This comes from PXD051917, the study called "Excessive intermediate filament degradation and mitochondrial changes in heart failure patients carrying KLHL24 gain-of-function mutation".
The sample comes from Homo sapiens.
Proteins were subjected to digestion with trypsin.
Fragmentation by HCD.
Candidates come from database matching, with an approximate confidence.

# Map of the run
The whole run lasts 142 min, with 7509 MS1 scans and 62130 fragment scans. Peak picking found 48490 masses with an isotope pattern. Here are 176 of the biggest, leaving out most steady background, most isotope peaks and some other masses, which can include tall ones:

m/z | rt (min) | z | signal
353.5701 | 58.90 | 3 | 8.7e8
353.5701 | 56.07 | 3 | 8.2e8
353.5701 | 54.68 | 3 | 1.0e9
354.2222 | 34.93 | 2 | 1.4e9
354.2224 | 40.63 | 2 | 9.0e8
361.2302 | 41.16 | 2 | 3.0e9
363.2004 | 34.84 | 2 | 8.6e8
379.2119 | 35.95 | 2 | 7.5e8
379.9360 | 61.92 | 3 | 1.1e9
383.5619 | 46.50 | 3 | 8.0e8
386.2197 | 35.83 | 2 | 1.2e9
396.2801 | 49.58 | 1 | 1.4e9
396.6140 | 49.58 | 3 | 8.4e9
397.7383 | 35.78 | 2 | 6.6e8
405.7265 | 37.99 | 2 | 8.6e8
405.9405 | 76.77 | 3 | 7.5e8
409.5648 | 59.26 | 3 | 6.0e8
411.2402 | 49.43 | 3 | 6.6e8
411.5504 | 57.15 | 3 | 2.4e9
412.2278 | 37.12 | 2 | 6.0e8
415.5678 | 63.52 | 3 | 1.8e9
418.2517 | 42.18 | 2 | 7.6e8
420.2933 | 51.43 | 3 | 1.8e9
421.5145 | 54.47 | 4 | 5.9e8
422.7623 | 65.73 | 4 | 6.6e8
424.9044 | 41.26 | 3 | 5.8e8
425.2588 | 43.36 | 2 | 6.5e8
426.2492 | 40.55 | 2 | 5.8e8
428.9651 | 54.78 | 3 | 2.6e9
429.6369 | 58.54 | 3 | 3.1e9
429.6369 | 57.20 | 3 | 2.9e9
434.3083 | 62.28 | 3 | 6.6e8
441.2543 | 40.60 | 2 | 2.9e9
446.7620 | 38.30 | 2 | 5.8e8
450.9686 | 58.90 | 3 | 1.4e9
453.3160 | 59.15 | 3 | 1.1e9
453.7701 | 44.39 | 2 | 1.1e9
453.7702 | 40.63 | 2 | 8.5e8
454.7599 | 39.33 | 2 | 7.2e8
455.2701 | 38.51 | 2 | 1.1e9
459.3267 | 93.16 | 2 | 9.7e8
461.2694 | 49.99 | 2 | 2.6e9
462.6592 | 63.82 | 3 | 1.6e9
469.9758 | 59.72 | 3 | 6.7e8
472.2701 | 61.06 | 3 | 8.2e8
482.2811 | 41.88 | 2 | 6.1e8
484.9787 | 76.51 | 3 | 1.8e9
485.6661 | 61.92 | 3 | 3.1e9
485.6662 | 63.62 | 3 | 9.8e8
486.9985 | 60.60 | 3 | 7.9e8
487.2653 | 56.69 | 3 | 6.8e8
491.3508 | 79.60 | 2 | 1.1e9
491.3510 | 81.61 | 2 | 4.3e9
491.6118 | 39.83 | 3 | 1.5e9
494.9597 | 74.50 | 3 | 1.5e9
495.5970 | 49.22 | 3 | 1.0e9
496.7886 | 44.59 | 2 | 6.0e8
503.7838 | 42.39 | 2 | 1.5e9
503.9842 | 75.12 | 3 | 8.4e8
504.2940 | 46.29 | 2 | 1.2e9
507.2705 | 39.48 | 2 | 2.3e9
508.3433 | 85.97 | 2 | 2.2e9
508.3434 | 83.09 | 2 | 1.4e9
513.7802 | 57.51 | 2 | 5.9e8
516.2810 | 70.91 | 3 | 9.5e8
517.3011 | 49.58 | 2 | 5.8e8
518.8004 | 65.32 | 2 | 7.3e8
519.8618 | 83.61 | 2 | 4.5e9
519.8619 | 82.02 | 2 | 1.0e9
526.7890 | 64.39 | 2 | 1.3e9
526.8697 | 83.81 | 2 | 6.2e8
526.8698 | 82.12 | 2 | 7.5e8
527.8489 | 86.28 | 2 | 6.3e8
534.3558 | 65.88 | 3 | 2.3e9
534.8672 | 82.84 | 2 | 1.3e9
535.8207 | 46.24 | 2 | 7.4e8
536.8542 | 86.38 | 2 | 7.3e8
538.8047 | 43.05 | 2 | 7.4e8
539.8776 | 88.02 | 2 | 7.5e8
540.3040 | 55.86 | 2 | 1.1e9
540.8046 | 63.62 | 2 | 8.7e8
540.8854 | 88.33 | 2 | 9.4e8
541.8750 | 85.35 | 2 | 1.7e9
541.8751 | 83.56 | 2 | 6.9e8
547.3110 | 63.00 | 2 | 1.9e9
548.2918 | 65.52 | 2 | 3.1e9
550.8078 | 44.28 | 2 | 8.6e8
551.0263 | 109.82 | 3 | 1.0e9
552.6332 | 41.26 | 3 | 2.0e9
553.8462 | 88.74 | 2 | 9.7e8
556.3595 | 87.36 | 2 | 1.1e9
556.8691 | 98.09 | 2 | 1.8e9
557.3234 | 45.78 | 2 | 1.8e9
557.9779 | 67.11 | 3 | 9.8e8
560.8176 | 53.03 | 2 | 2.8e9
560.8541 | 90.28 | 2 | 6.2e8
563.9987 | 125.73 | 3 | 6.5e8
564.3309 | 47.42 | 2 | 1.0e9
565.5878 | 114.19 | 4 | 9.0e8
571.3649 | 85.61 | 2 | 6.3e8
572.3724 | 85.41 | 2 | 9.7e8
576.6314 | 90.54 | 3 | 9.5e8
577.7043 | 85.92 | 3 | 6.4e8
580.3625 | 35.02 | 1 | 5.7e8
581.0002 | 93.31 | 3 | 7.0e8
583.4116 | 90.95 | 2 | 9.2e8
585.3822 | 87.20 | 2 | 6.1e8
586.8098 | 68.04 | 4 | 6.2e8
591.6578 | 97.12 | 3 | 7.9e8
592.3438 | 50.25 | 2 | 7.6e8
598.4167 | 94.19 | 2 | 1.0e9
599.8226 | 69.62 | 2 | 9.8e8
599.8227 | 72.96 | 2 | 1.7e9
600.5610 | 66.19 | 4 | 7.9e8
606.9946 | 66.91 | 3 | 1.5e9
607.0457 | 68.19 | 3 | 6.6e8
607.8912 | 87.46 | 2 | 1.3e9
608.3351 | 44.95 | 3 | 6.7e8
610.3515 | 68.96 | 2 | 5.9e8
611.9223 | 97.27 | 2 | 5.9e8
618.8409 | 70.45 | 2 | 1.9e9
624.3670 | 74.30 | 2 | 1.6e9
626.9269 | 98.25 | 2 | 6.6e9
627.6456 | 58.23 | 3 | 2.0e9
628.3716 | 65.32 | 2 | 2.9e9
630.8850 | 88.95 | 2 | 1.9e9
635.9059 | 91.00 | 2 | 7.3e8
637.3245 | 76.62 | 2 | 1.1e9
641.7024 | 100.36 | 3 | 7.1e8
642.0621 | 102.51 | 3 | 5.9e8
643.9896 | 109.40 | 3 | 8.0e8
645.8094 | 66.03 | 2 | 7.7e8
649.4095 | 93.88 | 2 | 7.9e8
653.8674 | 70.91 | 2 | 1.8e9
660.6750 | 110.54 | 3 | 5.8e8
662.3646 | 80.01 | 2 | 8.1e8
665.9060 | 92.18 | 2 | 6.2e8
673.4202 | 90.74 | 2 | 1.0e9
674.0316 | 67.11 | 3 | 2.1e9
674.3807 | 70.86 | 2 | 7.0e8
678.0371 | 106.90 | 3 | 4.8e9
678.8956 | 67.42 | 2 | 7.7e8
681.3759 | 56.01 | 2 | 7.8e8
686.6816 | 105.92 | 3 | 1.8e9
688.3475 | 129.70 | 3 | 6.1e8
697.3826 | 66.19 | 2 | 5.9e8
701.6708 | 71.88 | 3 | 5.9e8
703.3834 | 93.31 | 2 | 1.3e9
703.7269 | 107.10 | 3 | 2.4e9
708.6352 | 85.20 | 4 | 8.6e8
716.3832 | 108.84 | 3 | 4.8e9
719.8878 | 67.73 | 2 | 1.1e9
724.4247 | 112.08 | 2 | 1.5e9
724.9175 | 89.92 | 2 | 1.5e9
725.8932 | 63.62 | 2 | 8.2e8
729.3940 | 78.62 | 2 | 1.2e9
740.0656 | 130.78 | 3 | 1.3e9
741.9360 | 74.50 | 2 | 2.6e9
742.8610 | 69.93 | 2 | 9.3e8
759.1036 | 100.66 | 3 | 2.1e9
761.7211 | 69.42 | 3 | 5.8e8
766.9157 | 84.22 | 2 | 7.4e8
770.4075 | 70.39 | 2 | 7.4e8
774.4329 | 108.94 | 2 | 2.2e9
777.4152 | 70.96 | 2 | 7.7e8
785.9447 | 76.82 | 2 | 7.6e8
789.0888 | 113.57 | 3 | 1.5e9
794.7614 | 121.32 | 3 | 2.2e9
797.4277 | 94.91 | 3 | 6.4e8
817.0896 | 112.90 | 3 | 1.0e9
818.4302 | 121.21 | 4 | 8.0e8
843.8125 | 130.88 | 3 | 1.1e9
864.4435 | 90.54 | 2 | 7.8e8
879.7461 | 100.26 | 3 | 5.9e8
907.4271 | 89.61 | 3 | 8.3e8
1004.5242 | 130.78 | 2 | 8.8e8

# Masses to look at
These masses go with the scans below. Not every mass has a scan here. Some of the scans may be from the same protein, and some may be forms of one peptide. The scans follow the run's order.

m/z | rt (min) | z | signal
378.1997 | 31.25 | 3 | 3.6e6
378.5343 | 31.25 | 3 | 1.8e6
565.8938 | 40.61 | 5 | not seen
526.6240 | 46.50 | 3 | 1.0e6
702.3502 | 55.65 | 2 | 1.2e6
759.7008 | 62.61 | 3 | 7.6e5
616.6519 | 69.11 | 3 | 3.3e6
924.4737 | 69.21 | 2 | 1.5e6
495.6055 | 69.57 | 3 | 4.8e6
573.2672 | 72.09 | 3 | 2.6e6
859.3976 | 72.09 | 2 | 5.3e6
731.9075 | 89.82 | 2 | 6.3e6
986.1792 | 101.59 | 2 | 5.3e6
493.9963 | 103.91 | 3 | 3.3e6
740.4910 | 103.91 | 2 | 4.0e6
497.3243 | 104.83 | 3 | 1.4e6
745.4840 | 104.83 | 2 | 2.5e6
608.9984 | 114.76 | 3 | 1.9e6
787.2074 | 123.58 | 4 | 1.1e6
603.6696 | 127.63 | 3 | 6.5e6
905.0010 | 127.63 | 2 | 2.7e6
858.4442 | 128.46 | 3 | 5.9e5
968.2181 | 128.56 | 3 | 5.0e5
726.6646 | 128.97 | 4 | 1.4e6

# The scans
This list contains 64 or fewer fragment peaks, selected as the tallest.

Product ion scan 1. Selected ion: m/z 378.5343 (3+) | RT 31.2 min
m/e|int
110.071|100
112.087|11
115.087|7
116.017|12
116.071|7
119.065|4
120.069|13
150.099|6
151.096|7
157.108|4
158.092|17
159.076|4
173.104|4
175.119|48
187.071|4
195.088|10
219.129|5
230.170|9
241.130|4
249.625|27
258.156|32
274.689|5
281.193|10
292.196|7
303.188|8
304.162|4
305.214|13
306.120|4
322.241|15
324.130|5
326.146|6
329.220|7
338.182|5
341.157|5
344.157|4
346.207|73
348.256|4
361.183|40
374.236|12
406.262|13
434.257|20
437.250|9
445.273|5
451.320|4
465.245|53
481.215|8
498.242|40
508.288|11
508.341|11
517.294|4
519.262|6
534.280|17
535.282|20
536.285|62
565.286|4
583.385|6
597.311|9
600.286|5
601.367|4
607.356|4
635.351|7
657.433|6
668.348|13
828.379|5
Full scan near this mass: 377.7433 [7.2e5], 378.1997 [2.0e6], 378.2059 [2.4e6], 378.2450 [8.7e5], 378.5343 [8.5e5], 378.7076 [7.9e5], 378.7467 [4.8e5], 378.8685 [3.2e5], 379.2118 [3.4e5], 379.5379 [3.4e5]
Match: (tmtpro)-C(cam)AVHGER selected as M+1
Conf.: near certain
Protein: E3 ubiquitin-protein ligase TRIM21 (TRIM21, P19474)
Identified fragments:
Imm-H	110.071
Imm-R-NH3	112.087
y(1)-H2O	157.108
y(1)-NH3	158.092
internal GE-CO	159.076
y(1)	175.119
internal GE	187.071
internal HG	195.088
y(4)++	249.625
y(2)	304.162
cleaved tag	305.214
internal HGE-H2O	306.120
internal HGE	324.130
y(3)-NH3	344.157
y(3)	361.183
a(1)	437.250
b(1)	465.245
y(4)-NH3	481.215
y(4)	498.242
a(2)	508.288
b(2)	536.285
y(5)	597.311
a(3)	607.356
b(3)	635.351
y(6)	668.348

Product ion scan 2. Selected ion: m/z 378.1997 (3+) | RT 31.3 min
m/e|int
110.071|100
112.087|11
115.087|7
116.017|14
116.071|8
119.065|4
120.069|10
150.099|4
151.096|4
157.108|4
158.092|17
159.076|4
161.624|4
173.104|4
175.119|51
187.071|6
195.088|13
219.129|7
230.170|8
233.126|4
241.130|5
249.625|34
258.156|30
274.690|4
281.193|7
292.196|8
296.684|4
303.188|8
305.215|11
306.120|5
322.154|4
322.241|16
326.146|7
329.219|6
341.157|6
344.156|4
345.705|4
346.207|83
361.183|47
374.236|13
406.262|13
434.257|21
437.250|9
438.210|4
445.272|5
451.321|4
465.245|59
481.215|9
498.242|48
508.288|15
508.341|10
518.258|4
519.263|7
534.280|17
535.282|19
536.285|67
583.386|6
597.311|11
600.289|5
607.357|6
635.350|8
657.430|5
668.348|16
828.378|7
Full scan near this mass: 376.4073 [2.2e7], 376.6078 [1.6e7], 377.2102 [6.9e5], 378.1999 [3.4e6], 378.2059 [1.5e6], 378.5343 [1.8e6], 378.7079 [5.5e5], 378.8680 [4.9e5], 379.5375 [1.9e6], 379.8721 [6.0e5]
Match: (tmtpro)-C(cam)AVHGER
Conf.: near certain
Protein: E3 ubiquitin-protein ligase TRIM21 (TRIM21, P19474)
Identified fragments:
Imm-H	110.071
Imm-R-NH3	112.087
y(1)-H2O	157.108
y(1)-NH3	158.092
internal GE-CO	159.076
y(1)	175.119
internal GE	187.071
internal HG	195.088
y(4)++	249.625
cleaved tag	305.215
y(3)-NH3	344.156
y(3)	361.183
a(1)	437.250
b(1)	465.245
y(4)-NH3	481.215
y(4)	498.242
a(2)	508.288
b(2)	536.285
y(5)	597.311
a(3)	607.357
b(3)	635.350
y(6)	668.348

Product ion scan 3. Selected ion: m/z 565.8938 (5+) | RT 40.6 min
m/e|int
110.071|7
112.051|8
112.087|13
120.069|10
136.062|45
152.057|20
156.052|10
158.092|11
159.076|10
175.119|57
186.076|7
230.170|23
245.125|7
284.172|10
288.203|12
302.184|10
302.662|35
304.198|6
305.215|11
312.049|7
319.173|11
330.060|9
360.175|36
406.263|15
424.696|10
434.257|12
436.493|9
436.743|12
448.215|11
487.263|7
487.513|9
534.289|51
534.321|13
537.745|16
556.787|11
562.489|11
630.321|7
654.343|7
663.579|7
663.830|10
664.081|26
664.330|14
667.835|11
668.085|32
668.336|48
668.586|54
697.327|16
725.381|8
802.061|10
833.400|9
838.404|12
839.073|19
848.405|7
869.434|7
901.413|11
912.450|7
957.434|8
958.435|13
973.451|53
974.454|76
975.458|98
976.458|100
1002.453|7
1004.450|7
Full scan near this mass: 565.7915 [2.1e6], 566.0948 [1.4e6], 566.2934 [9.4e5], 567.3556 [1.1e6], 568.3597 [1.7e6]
Match: (tmtpro)-TQSNNAENK(tmtpro)RPEEDRESGR
Conf.: near certain
Protein: Serine/threonine-protein kinase MARK2 (MARK2, Q7KZI7)
Identified fragments:
Imm-R-NH3	112.087
y(1)-NH3	158.092
y(1)	175.119
y(5)++	302.662
cleaved tag	305.215
y(3)	319.173
y(6)++	360.175
b(1)	406.263
y(7)++	424.696
y(4)	448.215
b(2)	534.321
y(9)++	537.745
parent-NH3^5	562.489

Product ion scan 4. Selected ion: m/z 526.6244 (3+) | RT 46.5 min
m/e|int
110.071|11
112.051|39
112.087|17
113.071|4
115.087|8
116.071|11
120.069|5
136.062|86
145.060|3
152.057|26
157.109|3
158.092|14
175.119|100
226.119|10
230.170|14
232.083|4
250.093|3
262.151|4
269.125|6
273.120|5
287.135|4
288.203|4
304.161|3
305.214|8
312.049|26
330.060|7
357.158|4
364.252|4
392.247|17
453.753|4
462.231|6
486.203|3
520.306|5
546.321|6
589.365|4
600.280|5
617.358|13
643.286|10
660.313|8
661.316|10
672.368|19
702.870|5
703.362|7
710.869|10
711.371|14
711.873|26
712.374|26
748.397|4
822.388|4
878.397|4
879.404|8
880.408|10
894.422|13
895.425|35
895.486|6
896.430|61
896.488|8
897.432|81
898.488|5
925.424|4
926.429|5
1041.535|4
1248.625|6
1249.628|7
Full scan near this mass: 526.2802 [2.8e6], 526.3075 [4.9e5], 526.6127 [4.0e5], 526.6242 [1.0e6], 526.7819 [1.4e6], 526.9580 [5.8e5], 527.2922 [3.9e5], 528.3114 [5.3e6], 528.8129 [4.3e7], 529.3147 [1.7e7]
Match: (tmtpro)-SQTERPLATDR
Conf.: near certain
Protein: Signal-induced proliferation-associated 1-like protein 1 (SIPA1L1, O43166)
Identified fragments:
Imm-R-NH3	112.087
y(1)-H2O	157.109
y(1)-NH3	158.092
y(1)	175.119
y(2)-NH3	273.120
cleaved tag	305.214
a(1)	364.252
b(1)	392.247
b(5)++	453.753
y(4)	462.231
b(2)	520.306
y(6)	672.368
y(9)-NH3	1041.535
Probably co-isolated: (tmtpro)-SPGAMER, charge 2, m/z 526.28; its peaks: y(2) 304.161, b(3) 546.321, b(4) 617.358, y(6) 660.313, b(5) 748.397

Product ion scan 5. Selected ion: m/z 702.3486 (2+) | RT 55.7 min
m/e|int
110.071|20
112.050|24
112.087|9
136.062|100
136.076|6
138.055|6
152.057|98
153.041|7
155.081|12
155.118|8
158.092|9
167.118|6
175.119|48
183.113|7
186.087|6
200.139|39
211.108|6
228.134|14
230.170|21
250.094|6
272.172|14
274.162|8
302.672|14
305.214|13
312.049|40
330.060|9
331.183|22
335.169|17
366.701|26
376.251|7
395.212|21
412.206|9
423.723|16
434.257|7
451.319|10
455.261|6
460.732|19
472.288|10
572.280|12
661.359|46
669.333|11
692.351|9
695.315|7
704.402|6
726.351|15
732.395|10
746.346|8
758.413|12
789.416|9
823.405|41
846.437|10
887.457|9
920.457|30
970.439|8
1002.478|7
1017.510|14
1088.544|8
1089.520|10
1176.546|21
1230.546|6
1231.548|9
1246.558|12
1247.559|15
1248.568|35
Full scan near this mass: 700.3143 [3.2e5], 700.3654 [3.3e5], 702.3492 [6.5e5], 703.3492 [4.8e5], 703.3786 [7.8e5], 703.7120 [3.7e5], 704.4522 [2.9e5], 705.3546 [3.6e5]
Match: (tmtpro)-ENGSPYNYR
Conf.: very likely
Protein: Signal-induced proliferation-associated 1-like protein 1 (SIPA1L1, O43166)
Identified fragments:
Imm-R-NH3	112.087
Imm-Y	136.076
y(1)-NH3	158.092
y(1)	175.119
cleaved tag	305.214
b(1)	434.257
b(4)	692.351
y(5)-NH3	695.315
b(5)	789.416
y(8)	970.439

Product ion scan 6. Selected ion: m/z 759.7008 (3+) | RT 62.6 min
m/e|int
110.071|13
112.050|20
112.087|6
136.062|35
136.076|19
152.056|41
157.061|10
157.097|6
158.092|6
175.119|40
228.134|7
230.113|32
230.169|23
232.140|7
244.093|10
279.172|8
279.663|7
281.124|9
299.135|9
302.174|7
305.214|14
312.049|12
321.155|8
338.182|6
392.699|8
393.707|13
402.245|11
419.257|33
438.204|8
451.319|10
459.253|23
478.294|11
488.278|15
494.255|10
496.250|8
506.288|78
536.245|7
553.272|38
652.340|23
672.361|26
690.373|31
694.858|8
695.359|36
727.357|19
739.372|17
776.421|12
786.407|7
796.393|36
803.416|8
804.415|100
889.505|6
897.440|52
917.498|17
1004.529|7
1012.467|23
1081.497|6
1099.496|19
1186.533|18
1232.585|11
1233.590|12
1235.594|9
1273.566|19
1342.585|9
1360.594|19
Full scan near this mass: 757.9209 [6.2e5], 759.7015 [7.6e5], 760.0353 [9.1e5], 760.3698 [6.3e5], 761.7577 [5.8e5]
Match: (tmtpro)-NSPSNLSSSSDTGSVGGTYR
Conf.: near certain
Protein: Signal-induced proliferation-associated 1-like protein 1 (SIPA1L1, O43166)
Identified fragments:
Imm-R-NH3	112.087
Imm-Y	136.076
internal VG	157.097
y(1)-NH3	158.092
y(1)	175.119
internal NL	228.134
internal PSN-H2O	281.124
internal PSN	299.135
cleaved tag	305.214
y(2)-NH3	321.155
y(2)	338.182
b(1)	419.257
a(2)	478.294
b(2)-H2O	488.278
y(4)	496.250
b(2)	506.288
y(5)-NH3	536.245
y(5)	553.272
y(6)	652.340
b(4)-H2O	672.361
b(4)	690.373
y(7)	739.372
a(5)	776.421
b(5)-H2O	786.407
y(8)	796.393
b(5)	804.415
a(6)	889.505
y(9)	897.440
b(6)	917.498
b(7)	1004.529
y(10)	1012.467
y(11)-H2O	1081.497
y(11)	1099.496
y(12)	1186.533
y(13)	1273.566
y(14)-H2O	1342.585
y(14)	1360.594

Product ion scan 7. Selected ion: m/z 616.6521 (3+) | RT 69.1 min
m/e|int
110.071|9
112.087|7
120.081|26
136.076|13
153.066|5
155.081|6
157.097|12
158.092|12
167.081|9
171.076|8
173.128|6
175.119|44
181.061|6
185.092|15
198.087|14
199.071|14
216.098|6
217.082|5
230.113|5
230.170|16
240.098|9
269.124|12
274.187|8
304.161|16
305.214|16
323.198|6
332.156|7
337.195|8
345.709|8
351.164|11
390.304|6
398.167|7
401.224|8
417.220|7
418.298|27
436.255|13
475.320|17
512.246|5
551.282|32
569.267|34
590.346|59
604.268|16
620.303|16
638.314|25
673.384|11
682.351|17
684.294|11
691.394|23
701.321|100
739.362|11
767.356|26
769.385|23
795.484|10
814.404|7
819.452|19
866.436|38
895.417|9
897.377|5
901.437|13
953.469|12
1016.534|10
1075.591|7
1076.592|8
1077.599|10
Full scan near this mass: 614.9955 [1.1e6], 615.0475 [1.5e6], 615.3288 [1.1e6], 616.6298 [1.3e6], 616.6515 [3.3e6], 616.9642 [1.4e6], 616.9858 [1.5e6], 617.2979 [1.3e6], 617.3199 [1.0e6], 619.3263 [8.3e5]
Match: (tmtpro)-LGDTQQSIPGNEER
Conf.: near certain
Protein: E3 ubiquitin-protein ligase TRIM21 (TRIM21, P19474)
Identified fragments:
Imm-R-NH3	112.087
internal PG	155.081
y(1)-NH3	158.092
y(1)	175.119
internal QS-H2O	198.087
internal DT-H2O	199.071
internal QS	216.098
internal DT	217.082
internal TQ	230.113
internal PGN	269.124
y(2)	304.161
cleaved tag	305.214
y(6)++	351.164
a(1)	390.304
internal PGNE	398.167
b(1)	418.298
b(2)	475.320
b(3)	590.346
y(5)	604.268
b(4)-H2O	673.384
y(6)-NH3	684.294
b(4)	691.394
y(6)	701.321
y(7)	814.404
b(5)	819.452
y(8)	901.437
b(7)-H2O	1016.534
Probably co-isolated: (tmtpro)-MDSEQSPSIGYSSR, charge 3, m/z 616.63; its peaks: y(4) 512.246, b(2) 551.282, y(5) 569.267, b(3) 638.314, y(6) 682.351, b(4) 767.356, y(7) 769.385, y(8) 866.436, b(5) 895.417, y(9) 953.469

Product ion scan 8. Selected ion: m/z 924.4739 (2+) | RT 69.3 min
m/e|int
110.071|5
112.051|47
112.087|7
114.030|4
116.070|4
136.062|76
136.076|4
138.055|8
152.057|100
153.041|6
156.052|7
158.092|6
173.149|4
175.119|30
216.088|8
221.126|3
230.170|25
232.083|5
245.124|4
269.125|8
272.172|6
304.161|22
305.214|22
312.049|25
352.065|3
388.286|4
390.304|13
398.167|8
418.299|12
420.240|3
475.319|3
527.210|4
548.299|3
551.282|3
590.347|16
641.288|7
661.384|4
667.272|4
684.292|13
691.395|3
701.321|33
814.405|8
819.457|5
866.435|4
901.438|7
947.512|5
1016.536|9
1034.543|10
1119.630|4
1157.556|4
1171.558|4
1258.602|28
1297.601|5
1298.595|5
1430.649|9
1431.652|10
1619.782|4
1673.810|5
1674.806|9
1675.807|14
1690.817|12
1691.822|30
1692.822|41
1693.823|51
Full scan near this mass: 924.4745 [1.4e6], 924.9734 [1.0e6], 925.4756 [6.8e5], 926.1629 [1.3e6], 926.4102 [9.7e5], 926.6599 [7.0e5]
The same neutral mass as scan 7, in a different charge state and at about the same time. Recurring here: scan 7's b(3), b(4), b(5), y(1), y(2), y(6), y(7) and y(8).
Match: (tmtpro)-LGDTQQSIPGNEER
Conf.: near certain
Protein: E3 ubiquitin-protein ligase TRIM21 (TRIM21, P19474)
Identified fragments:
Imm-R-NH3	112.087
y(1)-NH3	158.092
y(1)	175.119
internal PGN	269.125
y(2)	304.161
cleaved tag	305.214
a(1)	390.304
internal PGNE	398.167
b(1)	418.299
b(2)	475.319
internal PGNEE	527.210
b(3)	590.347
y(6)-NH3	684.292
b(4)	691.395
y(6)	701.321
y(7)	814.405
b(5)	819.457
y(8)	901.438
b(6)	947.512
b(7)-H2O	1016.536
b(7)	1034.543
y(10)	1157.556
y(11)	1258.602
y(13)	1430.649
y(13) 13C	1431.652

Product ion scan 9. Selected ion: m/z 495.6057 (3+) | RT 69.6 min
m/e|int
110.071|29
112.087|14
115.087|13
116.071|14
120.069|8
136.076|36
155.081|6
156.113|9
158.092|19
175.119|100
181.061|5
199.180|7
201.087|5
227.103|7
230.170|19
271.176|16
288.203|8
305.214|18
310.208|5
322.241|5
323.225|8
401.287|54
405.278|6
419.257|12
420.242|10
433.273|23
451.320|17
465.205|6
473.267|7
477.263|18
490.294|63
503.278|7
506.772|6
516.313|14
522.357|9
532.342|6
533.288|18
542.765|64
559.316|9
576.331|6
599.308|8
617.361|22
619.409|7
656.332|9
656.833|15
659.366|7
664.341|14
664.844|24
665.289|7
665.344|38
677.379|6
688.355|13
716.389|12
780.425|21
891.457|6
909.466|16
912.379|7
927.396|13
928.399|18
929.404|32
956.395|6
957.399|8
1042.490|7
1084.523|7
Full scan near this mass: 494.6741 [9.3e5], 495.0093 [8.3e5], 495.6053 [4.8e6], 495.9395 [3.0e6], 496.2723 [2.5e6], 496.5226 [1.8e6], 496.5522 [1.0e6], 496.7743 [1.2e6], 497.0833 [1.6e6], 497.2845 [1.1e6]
Match: (tmtpro)-DREYTDIIR
Conf.: near certain
Protein: Ubiquitin-conjugating enzyme E2 R1 (CDC34, P49427)
Identified fragments:
Imm-R-NH3	112.087
Imm-Y	136.076
y(1)-NH3	158.092
y(1)	175.119
y(2)-NH3	271.176
y(2)	288.203
cleaved tag	305.214
y(3)	401.287
b(1)	420.242
y(4)	516.313
y(8)++	533.288
b(6)++	542.765
b(2)-NH3	559.316
b(7)++	599.308
y(5)	617.361
b(3)-NH3	688.355
y(6)	780.425
y(7)-H2O	891.457
y(7)	909.466
b(6)	1084.523

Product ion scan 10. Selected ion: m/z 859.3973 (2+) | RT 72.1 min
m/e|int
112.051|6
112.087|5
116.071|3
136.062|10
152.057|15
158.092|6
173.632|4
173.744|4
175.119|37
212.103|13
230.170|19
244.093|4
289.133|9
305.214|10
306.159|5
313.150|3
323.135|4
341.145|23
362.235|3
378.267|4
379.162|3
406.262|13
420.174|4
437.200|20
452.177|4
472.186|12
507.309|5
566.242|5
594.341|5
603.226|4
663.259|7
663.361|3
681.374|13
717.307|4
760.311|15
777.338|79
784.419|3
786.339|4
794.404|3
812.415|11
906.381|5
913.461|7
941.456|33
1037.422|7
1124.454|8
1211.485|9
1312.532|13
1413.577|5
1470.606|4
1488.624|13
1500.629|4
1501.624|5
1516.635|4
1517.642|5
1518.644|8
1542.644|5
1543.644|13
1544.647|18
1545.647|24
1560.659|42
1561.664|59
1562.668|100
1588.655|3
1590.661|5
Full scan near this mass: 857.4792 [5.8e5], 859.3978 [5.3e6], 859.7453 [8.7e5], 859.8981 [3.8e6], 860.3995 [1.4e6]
Match: (tmtpro)-TTSSMEPNEMMR
Conf.: near certain
Protein: Serine/threonine-protein kinase MARK2 (MARK2, Q7KZI7)
Identified fragments:
Imm-R-NH3	112.087
y(1)-NH3	158.092
y(1)	175.119
y(2)-NH3	289.133
cleaved tag	305.214
y(2)	306.159
internal EPN-H2O	323.135
internal EPN	341.145
a(1)	378.267
b(1)	406.262
y(3)-NH3	420.174
y(3)	437.200
internal MEPN	472.186
b(2)	507.309
y(4)	566.242
b(3)	594.341
internal PNEMM	603.226
y(5)-NH3	663.259
b(4)-H2O	663.361
b(4)	681.374
y(6)-NH3	760.311
y(6)	777.338
a(5)	784.419
b(5)-H2O	794.404
b(5)	812.415
y(7)	906.381
a(6)	913.461
b(6)	941.456
y(8)	1037.422
y(9)	1124.454
y(10)	1211.485
y(11)	1312.532

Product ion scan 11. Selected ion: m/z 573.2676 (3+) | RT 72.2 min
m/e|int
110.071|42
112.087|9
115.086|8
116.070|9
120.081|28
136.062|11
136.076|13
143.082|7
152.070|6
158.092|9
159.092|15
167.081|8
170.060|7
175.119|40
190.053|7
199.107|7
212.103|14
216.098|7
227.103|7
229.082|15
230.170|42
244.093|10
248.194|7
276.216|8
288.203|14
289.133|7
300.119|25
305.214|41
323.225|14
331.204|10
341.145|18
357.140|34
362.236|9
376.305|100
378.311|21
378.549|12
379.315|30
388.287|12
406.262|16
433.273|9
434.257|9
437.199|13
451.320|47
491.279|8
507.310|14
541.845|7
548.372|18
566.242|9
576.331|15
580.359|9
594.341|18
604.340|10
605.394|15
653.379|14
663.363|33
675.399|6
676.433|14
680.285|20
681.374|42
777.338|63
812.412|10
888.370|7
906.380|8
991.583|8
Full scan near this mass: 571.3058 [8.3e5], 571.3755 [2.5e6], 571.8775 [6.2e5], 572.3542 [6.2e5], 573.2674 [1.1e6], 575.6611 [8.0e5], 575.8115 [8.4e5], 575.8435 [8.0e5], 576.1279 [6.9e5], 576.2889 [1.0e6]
The same neutral mass as scan 10, in a different charge state and at about the same time. The peaks in common include that scan's b(3), b(4), b(5), y(1), y(3), y(4), y(6) and y(7).
Match: (tmtpro)-TTSSMEPNEMMR
Conf.: near certain
Protein: Serine/threonine-protein kinase MARK2 (MARK2, Q7KZI7)
Identified fragments:
Imm-R-NH3	112.087
y(1)-NH3	158.092
y(1)	175.119
y(2)-NH3	289.133
cleaved tag	305.214
internal EPN	341.145
b(1)	406.262
y(3)	437.199
b(2)	507.310
y(4)	566.242
b(3)-H2O	576.331
b(3)	594.341
a(4)	653.379
b(4)-H2O	663.363
y(5)	680.285
b(4)	681.374
y(6)	777.338
b(5)	812.412
y(7)-H2O	888.370
y(7)	906.380

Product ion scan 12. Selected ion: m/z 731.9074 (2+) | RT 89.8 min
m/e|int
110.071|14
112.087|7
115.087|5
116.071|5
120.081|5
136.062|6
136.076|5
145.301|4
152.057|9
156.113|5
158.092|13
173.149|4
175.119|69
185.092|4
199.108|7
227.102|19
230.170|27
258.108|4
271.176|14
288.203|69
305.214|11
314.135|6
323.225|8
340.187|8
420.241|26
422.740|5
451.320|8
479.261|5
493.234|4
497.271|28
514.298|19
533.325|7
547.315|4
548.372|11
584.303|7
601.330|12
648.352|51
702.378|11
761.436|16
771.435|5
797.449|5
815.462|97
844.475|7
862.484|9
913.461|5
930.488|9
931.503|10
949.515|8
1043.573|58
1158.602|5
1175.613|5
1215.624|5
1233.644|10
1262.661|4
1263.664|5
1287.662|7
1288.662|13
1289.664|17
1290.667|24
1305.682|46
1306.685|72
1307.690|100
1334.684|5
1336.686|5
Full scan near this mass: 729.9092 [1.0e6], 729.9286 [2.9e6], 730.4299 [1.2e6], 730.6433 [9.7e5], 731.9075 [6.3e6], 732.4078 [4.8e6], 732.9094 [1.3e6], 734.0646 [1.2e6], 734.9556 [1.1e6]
Match: (tmtpro)-DLDITSPELR
Conf.: near certain
Protein: E3 ubiquitin-protein ligase TRIM21 (TRIM21, P19474)
Identified fragments:
Imm-R-NH3	112.087
y(1)-NH3	158.092
y(1)	175.119
internal SP	185.092
internal PE-CO	199.108
internal PE	227.102
y(2)-NH3	271.176
y(2)	288.203
cleaved tag	305.214
internal SPE	314.135
internal PEL	340.187
b(1)	420.241
y(4)-NH3	497.271
y(4)	514.298
b(2)	533.325
y(5)-NH3	584.303
y(5)	601.330
b(3)	648.352
y(6)	702.378
b(4)	761.436
y(7)-H2O	797.449
y(7)	815.462
b(5)-H2O	844.475
b(5)	862.484
y(8)-NH3	913.461
y(8)	930.488
b(6)-H2O	931.503
b(6)	949.515
y(9)	1043.573
b(8)	1175.613

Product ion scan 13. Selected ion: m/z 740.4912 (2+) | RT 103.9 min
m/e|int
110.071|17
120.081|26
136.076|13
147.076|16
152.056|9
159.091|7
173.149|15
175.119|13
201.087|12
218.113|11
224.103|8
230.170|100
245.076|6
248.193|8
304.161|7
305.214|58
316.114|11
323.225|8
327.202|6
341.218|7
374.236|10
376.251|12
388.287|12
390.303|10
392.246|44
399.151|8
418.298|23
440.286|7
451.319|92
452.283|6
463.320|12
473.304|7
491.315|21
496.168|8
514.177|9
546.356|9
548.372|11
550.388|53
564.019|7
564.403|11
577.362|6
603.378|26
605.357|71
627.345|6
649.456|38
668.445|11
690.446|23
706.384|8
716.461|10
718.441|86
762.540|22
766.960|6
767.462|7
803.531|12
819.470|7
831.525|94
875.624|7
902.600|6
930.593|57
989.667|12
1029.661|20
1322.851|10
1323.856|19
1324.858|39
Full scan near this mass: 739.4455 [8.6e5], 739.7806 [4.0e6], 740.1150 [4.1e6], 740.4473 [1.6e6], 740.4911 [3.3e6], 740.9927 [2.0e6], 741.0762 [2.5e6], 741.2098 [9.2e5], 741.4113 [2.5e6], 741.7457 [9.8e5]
Match: (tmtpro)-SVNLLVVK(tmtpro)
Conf.: near certain
Protein: Cytoskeleton-associated protein 5 (CKAP5, Q14008)
Identified fragments:
cleaved tag	305.214
internal VNL	327.202
internal NLL	341.218
b(1)	392.246
internal VNLL	440.286
y(1)	451.319
a(2)	463.320
b(2)-H2O	473.304
b(2)	491.315
y(2)	550.388
a(3)	577.362
b(3)	605.357
y(3)	649.456
a(4)	690.446
b(4)	718.441
y(4)	762.540
a(5)	803.531
b(5)	831.525
y(5)	875.624
a(6)	902.600
b(6)	930.593
y(6)	989.667
b(7)	1029.661

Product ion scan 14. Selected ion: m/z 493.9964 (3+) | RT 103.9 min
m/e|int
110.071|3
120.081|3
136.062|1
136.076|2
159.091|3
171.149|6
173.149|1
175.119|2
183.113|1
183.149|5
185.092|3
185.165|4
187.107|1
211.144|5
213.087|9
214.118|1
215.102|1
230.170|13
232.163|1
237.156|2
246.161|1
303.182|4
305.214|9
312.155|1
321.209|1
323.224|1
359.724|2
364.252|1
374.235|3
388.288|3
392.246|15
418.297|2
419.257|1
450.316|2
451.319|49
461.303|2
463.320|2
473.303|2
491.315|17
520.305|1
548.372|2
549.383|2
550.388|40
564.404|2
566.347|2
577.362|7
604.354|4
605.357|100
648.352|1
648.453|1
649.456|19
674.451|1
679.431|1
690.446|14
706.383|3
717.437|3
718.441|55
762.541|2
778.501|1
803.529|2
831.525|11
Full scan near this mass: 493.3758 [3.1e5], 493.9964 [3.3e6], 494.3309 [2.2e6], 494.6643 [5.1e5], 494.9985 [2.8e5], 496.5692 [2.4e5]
Same neutral mass as scan 13, in a different charge state and at about the same time. Shared peaks include scan 13's b(2), b(3), b(4), b(5), y(1), y(2), y(3) and y(4).
Match: (tmtpro)-SVNLLVVK(tmtpro)
Conf.: near certain
Protein: Cytoskeleton-associated protein 5 (CKAP5, Q14008)
Identified fragments:
internal VN	214.118
cleaved tag	305.214
a(1)	364.252
b(1)	392.246
y(1)	451.319
a(2)	463.320
b(2)-H2O	473.303
b(2)	491.315
y(2)	550.388
a(3)	577.362
b(3)	605.357
y(3)	649.456
a(4)	690.446
b(4)	718.441
y(4)	762.541
a(5)	803.529
b(5)	831.525

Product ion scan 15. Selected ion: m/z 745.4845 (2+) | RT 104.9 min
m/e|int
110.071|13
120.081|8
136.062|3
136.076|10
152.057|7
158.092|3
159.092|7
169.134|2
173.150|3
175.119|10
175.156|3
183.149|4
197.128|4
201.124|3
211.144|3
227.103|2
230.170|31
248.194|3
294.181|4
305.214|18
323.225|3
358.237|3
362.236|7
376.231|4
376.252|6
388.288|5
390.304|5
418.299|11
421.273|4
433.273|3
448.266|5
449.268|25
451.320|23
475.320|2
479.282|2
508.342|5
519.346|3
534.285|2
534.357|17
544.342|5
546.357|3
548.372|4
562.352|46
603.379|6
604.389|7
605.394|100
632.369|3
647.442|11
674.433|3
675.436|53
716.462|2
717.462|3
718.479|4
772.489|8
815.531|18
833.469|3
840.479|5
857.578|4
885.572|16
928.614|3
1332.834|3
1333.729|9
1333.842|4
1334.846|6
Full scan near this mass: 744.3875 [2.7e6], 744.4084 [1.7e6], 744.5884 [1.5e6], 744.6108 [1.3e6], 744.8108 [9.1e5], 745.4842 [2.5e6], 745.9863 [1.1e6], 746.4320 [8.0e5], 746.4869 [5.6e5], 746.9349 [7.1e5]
Match: (tmtpro)-GSLLPIPGK(tmtpro)
Conf.: near certain
Protein: Protein YIPF1 (YIPF1, Q9Y548)
Identified fragments:
internal LP-CO	183.149
internal SL	201.124
internal LP	211.144
cleaved tag	305.214
b(1)	362.236
a(2)	421.273
b(2)	449.268
y(1)	451.320
y(2)	508.342
a(3)	534.357
b(3)-H2O	544.342
b(3)	562.352
y(3)	605.394
a(4)	647.442
b(4)	675.436
y(4)	718.479
b(5)	772.489
y(5)	815.531
a(6)	857.578
b(6)	885.572
y(6)	928.614

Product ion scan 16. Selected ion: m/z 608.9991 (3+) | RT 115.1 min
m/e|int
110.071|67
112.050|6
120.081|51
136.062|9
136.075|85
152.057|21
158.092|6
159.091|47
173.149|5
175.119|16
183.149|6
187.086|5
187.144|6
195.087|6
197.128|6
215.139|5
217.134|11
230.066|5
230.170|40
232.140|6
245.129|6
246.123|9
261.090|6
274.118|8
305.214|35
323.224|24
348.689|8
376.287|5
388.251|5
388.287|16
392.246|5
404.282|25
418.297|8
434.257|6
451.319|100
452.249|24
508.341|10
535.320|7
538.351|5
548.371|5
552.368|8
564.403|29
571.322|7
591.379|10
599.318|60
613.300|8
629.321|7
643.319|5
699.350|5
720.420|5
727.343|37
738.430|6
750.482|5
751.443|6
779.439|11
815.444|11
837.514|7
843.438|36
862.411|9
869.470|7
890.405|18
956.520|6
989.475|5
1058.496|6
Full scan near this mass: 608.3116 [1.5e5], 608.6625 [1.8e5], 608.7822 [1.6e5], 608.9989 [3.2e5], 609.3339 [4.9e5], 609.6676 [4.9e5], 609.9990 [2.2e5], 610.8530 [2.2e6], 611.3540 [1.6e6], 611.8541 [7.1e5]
Match: (tmtpro)-M(ox)FPFIMEGTK(tmtpro)
Conf.: near certain
Protein: Cytoskeleton-associated protein 5 (CKAP5, Q14008)
Identified fragments:
Imm-F	120.081
cleaved tag	305.214
y(1)	451.319
b(1)	452.249
b(2)-CH4SO	535.320
y(2)	552.368
a(2)	571.322
y(3)-H2O	591.379
b(2)	599.318
y(4)-H2O	720.420
y(4)	738.430
b(4)-CH4SO	779.439
a(4)	815.444
b(4)	843.438
y(5)	869.470
b(5)	956.520

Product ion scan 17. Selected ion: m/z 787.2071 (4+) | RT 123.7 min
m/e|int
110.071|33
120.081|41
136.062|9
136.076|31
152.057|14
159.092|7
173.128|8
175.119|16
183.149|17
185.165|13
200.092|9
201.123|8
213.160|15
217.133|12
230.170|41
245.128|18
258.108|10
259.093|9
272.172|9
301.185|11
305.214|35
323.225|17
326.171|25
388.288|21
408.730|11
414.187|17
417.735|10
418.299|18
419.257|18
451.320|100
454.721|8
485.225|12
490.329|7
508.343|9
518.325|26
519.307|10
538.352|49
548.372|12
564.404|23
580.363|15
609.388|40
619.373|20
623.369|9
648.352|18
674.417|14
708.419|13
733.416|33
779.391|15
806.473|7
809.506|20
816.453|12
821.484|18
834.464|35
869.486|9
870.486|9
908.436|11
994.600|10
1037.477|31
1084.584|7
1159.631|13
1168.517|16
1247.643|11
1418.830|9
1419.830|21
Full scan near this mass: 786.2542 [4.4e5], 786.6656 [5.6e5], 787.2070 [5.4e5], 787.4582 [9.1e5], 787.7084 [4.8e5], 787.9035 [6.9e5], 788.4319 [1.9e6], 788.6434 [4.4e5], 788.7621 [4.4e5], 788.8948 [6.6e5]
Match: (tmtpro)-NVTNTPIDPSGK(tmtpro)FPFISLASK(tmtpro)
Conf.: near certain
Protein: Signal-induced proliferation-associated 1-like protein 1 (SIPA1L1, O43166)
Identified fragments:
Imm-F	120.081
cleaved tag	305.214
internal PID	326.171
b(1)	419.257
y(1)	451.320
a(2)	490.329
b(2)	518.325
y(2)	538.352
y(3)	609.388
b(3)	619.373
internal PSGK(tmtpro)	674.417
b(4)	733.416
a(5)	806.473
y(5)	809.506
b(5)-H2O	816.453
internal PSGK(tmtpro)F	821.484
b(5)	834.464
b(8)	1159.631

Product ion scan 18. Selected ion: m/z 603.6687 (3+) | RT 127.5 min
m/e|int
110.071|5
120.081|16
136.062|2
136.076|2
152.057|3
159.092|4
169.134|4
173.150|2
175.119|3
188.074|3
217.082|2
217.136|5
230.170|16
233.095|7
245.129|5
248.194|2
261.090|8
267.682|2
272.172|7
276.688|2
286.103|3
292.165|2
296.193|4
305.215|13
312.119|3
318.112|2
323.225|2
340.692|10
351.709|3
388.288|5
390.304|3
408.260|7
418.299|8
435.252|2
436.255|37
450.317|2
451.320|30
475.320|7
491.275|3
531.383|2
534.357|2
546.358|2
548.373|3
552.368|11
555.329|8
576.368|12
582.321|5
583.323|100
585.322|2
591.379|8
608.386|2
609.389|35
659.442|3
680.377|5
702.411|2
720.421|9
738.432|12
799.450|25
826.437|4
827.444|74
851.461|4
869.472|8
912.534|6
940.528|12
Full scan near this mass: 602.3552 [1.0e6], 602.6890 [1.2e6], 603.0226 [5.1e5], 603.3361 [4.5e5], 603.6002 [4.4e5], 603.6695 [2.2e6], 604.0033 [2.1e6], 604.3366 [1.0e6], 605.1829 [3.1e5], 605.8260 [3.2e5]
Relative to scan 16, the neutral mass is about 15.99 Da lighter. Shared peaks include scan 16's y(1), y(2), y(4) and y(5). Moved by the same mass: scan 16's b(1) to 436.255, b(2) to 583.323, b(4) to 827.444, b(5) to 940.528.
Match: (tmtpro)-MFPFIMEGTK(tmtpro)
Conf.: near certain
Protein: Cytoskeleton-associated protein 5 (CKAP5, Q14008)
Identified fragments:
Imm-F	120.081
internal ME-CO	233.095
internal FP	245.129
internal ME	261.090
y(2)-H2O++	267.682
y(2)++	276.688
y(3)-H2O++	296.193
cleaved tag	305.215
internal MEG	318.112
a(1)	408.260
b(1)	436.255
y(1)	451.320
y(2)-H2O	534.357
y(2)	552.368
a(2)	555.329
b(2)	583.323
y(3)-H2O	591.379
y(3)	609.389
b(3)	680.377
y(4)-H2O	720.421
y(4)	738.432
a(4)	799.450
b(4)	827.444
y(5)-H2O	851.461
y(5)	869.472
a(5)	912.534
b(5)	940.528

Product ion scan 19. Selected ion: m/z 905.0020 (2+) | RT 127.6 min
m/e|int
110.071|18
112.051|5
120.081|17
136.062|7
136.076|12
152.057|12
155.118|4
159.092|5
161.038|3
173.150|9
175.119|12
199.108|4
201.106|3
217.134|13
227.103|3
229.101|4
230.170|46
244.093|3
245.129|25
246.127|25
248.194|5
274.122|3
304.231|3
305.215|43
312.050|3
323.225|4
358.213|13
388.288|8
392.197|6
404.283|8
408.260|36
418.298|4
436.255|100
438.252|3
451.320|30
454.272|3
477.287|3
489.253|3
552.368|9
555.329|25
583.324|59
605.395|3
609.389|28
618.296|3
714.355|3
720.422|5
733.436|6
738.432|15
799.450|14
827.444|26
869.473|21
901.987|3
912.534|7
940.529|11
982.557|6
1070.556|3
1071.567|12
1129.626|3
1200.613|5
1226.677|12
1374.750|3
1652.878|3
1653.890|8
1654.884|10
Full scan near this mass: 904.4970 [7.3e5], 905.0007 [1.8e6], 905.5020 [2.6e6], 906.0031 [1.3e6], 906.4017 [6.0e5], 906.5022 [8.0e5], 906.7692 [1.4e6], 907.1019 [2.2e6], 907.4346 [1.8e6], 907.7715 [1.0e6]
Same neutral mass as scan 18, in a different charge state and at about the same time. Shared peaks include that scan's b(2), b(4), b(5), y(1), y(2), y(3), y(4) and y(5).
Match: (tmtpro)-MFPFIMEGTK(tmtpro)
Conf.: near certain
Protein: Cytoskeleton-associated protein 5 (CKAP5, Q14008)
Identified fragments:
Imm-F	120.081
internal FP-CO	217.134
internal FP	245.129
cleaved tag	305.215
internal PFI	358.213
internal FPF	392.197
a(1)	408.260
b(1)	436.255
y(1)	451.320
internal PFIM	489.253
y(2)	552.368
a(2)	555.329
b(2)	583.324
y(3)	609.389
internal PFIME	618.296
y(4)-H2O	720.422
y(4)	738.432
a(4)	799.450
b(4)	827.444
y(5)	869.473
a(5)	912.534
b(5)	940.529
y(6)	982.557
b(6)	1071.567
y(7)	1129.626
b(7)	1200.613
y(8)	1226.677

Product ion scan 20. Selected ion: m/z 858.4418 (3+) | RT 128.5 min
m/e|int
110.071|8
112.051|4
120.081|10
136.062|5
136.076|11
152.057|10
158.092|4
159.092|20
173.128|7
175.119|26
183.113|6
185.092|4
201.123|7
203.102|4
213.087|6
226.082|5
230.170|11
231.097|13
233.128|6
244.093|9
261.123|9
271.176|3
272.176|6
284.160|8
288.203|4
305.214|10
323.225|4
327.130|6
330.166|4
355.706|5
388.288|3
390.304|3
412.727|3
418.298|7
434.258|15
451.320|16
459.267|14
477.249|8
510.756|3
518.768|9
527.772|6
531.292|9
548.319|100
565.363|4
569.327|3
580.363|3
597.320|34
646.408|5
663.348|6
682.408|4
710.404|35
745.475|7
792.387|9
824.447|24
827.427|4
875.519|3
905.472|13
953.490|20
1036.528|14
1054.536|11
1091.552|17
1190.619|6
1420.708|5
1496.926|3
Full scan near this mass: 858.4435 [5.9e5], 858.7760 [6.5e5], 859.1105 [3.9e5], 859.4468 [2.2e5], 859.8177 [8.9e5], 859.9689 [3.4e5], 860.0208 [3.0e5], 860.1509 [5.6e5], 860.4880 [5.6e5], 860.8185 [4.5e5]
Match: (tmtpro)-EYLNETVTEVWIEDPYIR
Conf.: near certain
Protein: MIT domain-containing protein 1 (MITD1, Q8WV92)
Identified fragments:
Imm-Y	136.076
y(1)-NH3	158.092
Imm-W	159.092
internal TV-CO	173.128
y(1)	175.119
internal TV-H2O	183.113
internal DP-CO	185.092
internal TV	201.123
internal ET-CO	203.102
internal DP	213.087
internal NE-H2O	226.082
internal ET	231.097
internal PY-CO	233.128
internal NE	244.093
internal PY	261.123
y(2)-NH3	271.176
y(2)	288.203
cleaved tag	305.214
internal ETV	330.166
b(1)	434.258
y(4)-NH3	531.292
y(4)	548.319
a(2)	569.327
b(2)	597.320
y(5)	663.348
a(3)	682.408
b(3)	710.404
y(6)	792.387
b(4)	824.447
y(7)	905.472
b(5)	953.490
b(6)-H2O	1036.528
b(6)	1054.536
y(8)	1091.552
y(9)	1190.619
y(11)	1420.708

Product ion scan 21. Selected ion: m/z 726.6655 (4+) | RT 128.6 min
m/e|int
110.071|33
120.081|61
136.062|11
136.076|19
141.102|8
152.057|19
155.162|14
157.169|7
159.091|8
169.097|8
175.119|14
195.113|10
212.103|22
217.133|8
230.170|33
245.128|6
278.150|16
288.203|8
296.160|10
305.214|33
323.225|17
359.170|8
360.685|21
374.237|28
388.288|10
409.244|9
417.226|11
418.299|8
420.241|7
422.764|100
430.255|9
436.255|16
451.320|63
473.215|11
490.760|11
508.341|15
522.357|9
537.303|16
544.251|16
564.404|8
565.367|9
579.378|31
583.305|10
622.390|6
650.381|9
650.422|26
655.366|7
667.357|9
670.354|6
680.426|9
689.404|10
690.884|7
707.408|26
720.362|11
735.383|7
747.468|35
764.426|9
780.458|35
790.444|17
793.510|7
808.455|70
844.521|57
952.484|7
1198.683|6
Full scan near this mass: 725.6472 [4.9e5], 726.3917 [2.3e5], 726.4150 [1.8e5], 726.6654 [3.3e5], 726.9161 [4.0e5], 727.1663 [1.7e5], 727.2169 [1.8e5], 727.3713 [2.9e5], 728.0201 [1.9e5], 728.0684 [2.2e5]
Match: (tmtpro)-MTLGTPPTLPNFNALSVPPAGAK(tmtpro) selected as M+1
Conf.: near certain
Protein: SCY1-like protein 2 (SCYL2, Q6P3W7)
Identified fragments:
Imm-F	120.081
internal PA-CO	141.102
internal PA	169.097
internal PP	195.113
internal PN	212.103
internal TPP-H2O	278.150
internal TPP	296.160
cleaved tag	305.214
internal PNF	359.170
y(5)++	374.237
internal PPTL	409.244
y(6)++	422.764
b(1)	436.255
y(1)	451.320
internal PNFN	473.215
y(2)	522.357
b(2)	537.303
internal PNFNA	544.251
y(3)	579.378
a(3)	622.390
b(3)	650.381
internal PTLPNF	670.354
b(4)-H2O	689.404
b(4)	707.408
y(5)	747.468
a(5)	780.458
b(5)-H2O	790.444
b(5)	808.455
y(6)	844.521
b(9)-H2O	1198.683

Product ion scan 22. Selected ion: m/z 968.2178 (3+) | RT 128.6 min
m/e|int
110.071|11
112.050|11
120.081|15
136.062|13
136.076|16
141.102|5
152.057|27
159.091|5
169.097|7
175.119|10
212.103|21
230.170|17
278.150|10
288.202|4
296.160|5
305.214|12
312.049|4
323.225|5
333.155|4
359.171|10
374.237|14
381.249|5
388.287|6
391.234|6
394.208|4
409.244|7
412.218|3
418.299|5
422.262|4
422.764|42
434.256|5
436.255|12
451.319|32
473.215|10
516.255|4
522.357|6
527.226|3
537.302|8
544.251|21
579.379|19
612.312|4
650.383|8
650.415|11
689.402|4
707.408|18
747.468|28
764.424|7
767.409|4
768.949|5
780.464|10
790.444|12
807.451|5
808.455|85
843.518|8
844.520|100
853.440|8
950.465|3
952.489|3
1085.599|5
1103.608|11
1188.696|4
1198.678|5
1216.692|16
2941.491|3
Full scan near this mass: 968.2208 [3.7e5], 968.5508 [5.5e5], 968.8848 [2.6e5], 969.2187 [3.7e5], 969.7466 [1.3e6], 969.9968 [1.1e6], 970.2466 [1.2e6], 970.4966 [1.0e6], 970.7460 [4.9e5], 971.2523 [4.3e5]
Match: (tmtpro)-MTLGTPPTLPNFNALSVPPAGAK(tmtpro)
Conf.: near certain
Protein: SCY1-like protein 2 (SCYL2, Q6P3W7)
Identified fragments:
Imm-F	120.081
internal PA-CO	141.102
internal PA	169.097
internal PN	212.103
internal TPP-H2O	278.150
internal TPP	296.160
cleaved tag	305.214
internal FNA	333.155
internal PNF	359.171
y(5)++	374.237
internal PPAGA	394.208
internal PPTL	409.244
y(6)++	422.764
b(1)	436.255
y(1)	451.319
internal PNFN	473.215
y(2)	522.357
b(2)	537.302
internal PNFNA	544.251
y(3)	579.379
b(3)	650.383
y(4)	650.415
b(4)-H2O	689.402
b(4)	707.408
y(5)	747.468
a(5)	780.464
b(5)-H2O	790.444
b(5)	808.455
y(6)	844.520
b(8)-H2O	1085.599
b(8)	1103.608
a(9)	1188.696
b(9)-H2O	1198.678
b(9)	1216.692

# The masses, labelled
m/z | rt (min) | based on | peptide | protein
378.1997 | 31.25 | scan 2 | (tmtpro)-C(cam)AVHGER | TRIM21
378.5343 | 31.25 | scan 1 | (tmtpro)-C(cam)AVHGER selected as M+1 | TRIM21
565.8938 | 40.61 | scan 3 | (tmtpro)-TQSNNAENK(tmtpro)RPEEDRESGR | MARK2
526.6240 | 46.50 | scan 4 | (tmtpro)-SQTERPLATDR | SIPA1L1
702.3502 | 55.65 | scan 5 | (tmtpro)-ENGSPYNYR | SIPA1L1
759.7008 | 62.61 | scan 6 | (tmtpro)-NSPSNLSSSSDTGSVGGTYR | SIPA1L1
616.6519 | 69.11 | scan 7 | (tmtpro)-LGDTQQSIPGNEER | TRIM21
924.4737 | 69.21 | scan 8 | (tmtpro)-LGDTQQSIPGNEER | TRIM21
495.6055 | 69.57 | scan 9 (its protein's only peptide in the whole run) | (tmtpro)-DREYTDIIR | CDC34 (rests on one peptide)
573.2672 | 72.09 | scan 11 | (tmtpro)-TTSSMEPNEMMR | MARK2
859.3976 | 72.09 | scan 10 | (tmtpro)-TTSSMEPNEMMR | MARK2
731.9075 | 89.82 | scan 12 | (tmtpro)-DLDITSPELR | TRIM21
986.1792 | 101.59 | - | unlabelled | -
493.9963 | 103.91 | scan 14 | (tmtpro)-SVNLLVVK(tmtpro) | CKAP5
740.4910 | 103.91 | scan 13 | (tmtpro)-SVNLLVVK(tmtpro) | CKAP5
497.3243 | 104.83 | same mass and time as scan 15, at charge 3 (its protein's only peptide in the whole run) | (tmtpro)-GSLLPIPGK(tmtpro) | YIPF1 (rests on one peptide)
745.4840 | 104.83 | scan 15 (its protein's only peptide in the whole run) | (tmtpro)-GSLLPIPGK(tmtpro) | YIPF1 (rests on one peptide)
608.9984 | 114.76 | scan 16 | (tmtpro)-M(ox)FPFIMEGTK(tmtpro) | CKAP5
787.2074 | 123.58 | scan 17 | (tmtpro)-NVTNTPIDPSGK(tmtpro)FPFISLASK(tmtpro) | SIPA1L1
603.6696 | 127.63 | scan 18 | (tmtpro)-MFPFIMEGTK(tmtpro) | CKAP5
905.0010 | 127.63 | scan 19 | (tmtpro)-MFPFIMEGTK(tmtpro) | CKAP5
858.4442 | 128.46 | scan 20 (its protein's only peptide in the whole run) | (tmtpro)-EYLNETVTEVWIEDPYIR | MITD1 (rests on one peptide)
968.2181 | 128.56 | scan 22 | (tmtpro)-MTLGTPPTLPNFNALSVPPAGAK(tmtpro) | SCYL2
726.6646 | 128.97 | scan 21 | (tmtpro)-MTLGTPPTLPNFNALSVPPAGAK(tmtpro) selected as M+1 | SCYL2

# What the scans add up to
- Scans 1, 2, 7, 8 and 12: 3 peptides of E3 ubiquitin-protein ligase TRIM21 (TRIM21, P19474). These scans cover residues 92-98, 261-270 and 311-324 of its 475 residues.
- Scans 3, 10 and 11: 2 peptides of Serine/threonine-protein kinase MARK2 (MARK2, Q7KZI7). These scans cover residues 427-445 and 701-712 of its 788 residues.
- Scans 4, 5, 6 and 17: 4 peptides of Signal-induced proliferation-associated 1-like protein 1 (SIPA1L1, O43166). These scans cover residues 7-17, 528-536, 820-840 and 1148-1167 of its 1804 residues.
- Scans 13, 14, 16, 18 and 19: 2 peptides of Cytoskeleton-associated protein 5 (CKAP5, Q14008). These scans cover residues 1325-1334 and 1667-1674 of its 2032 residues.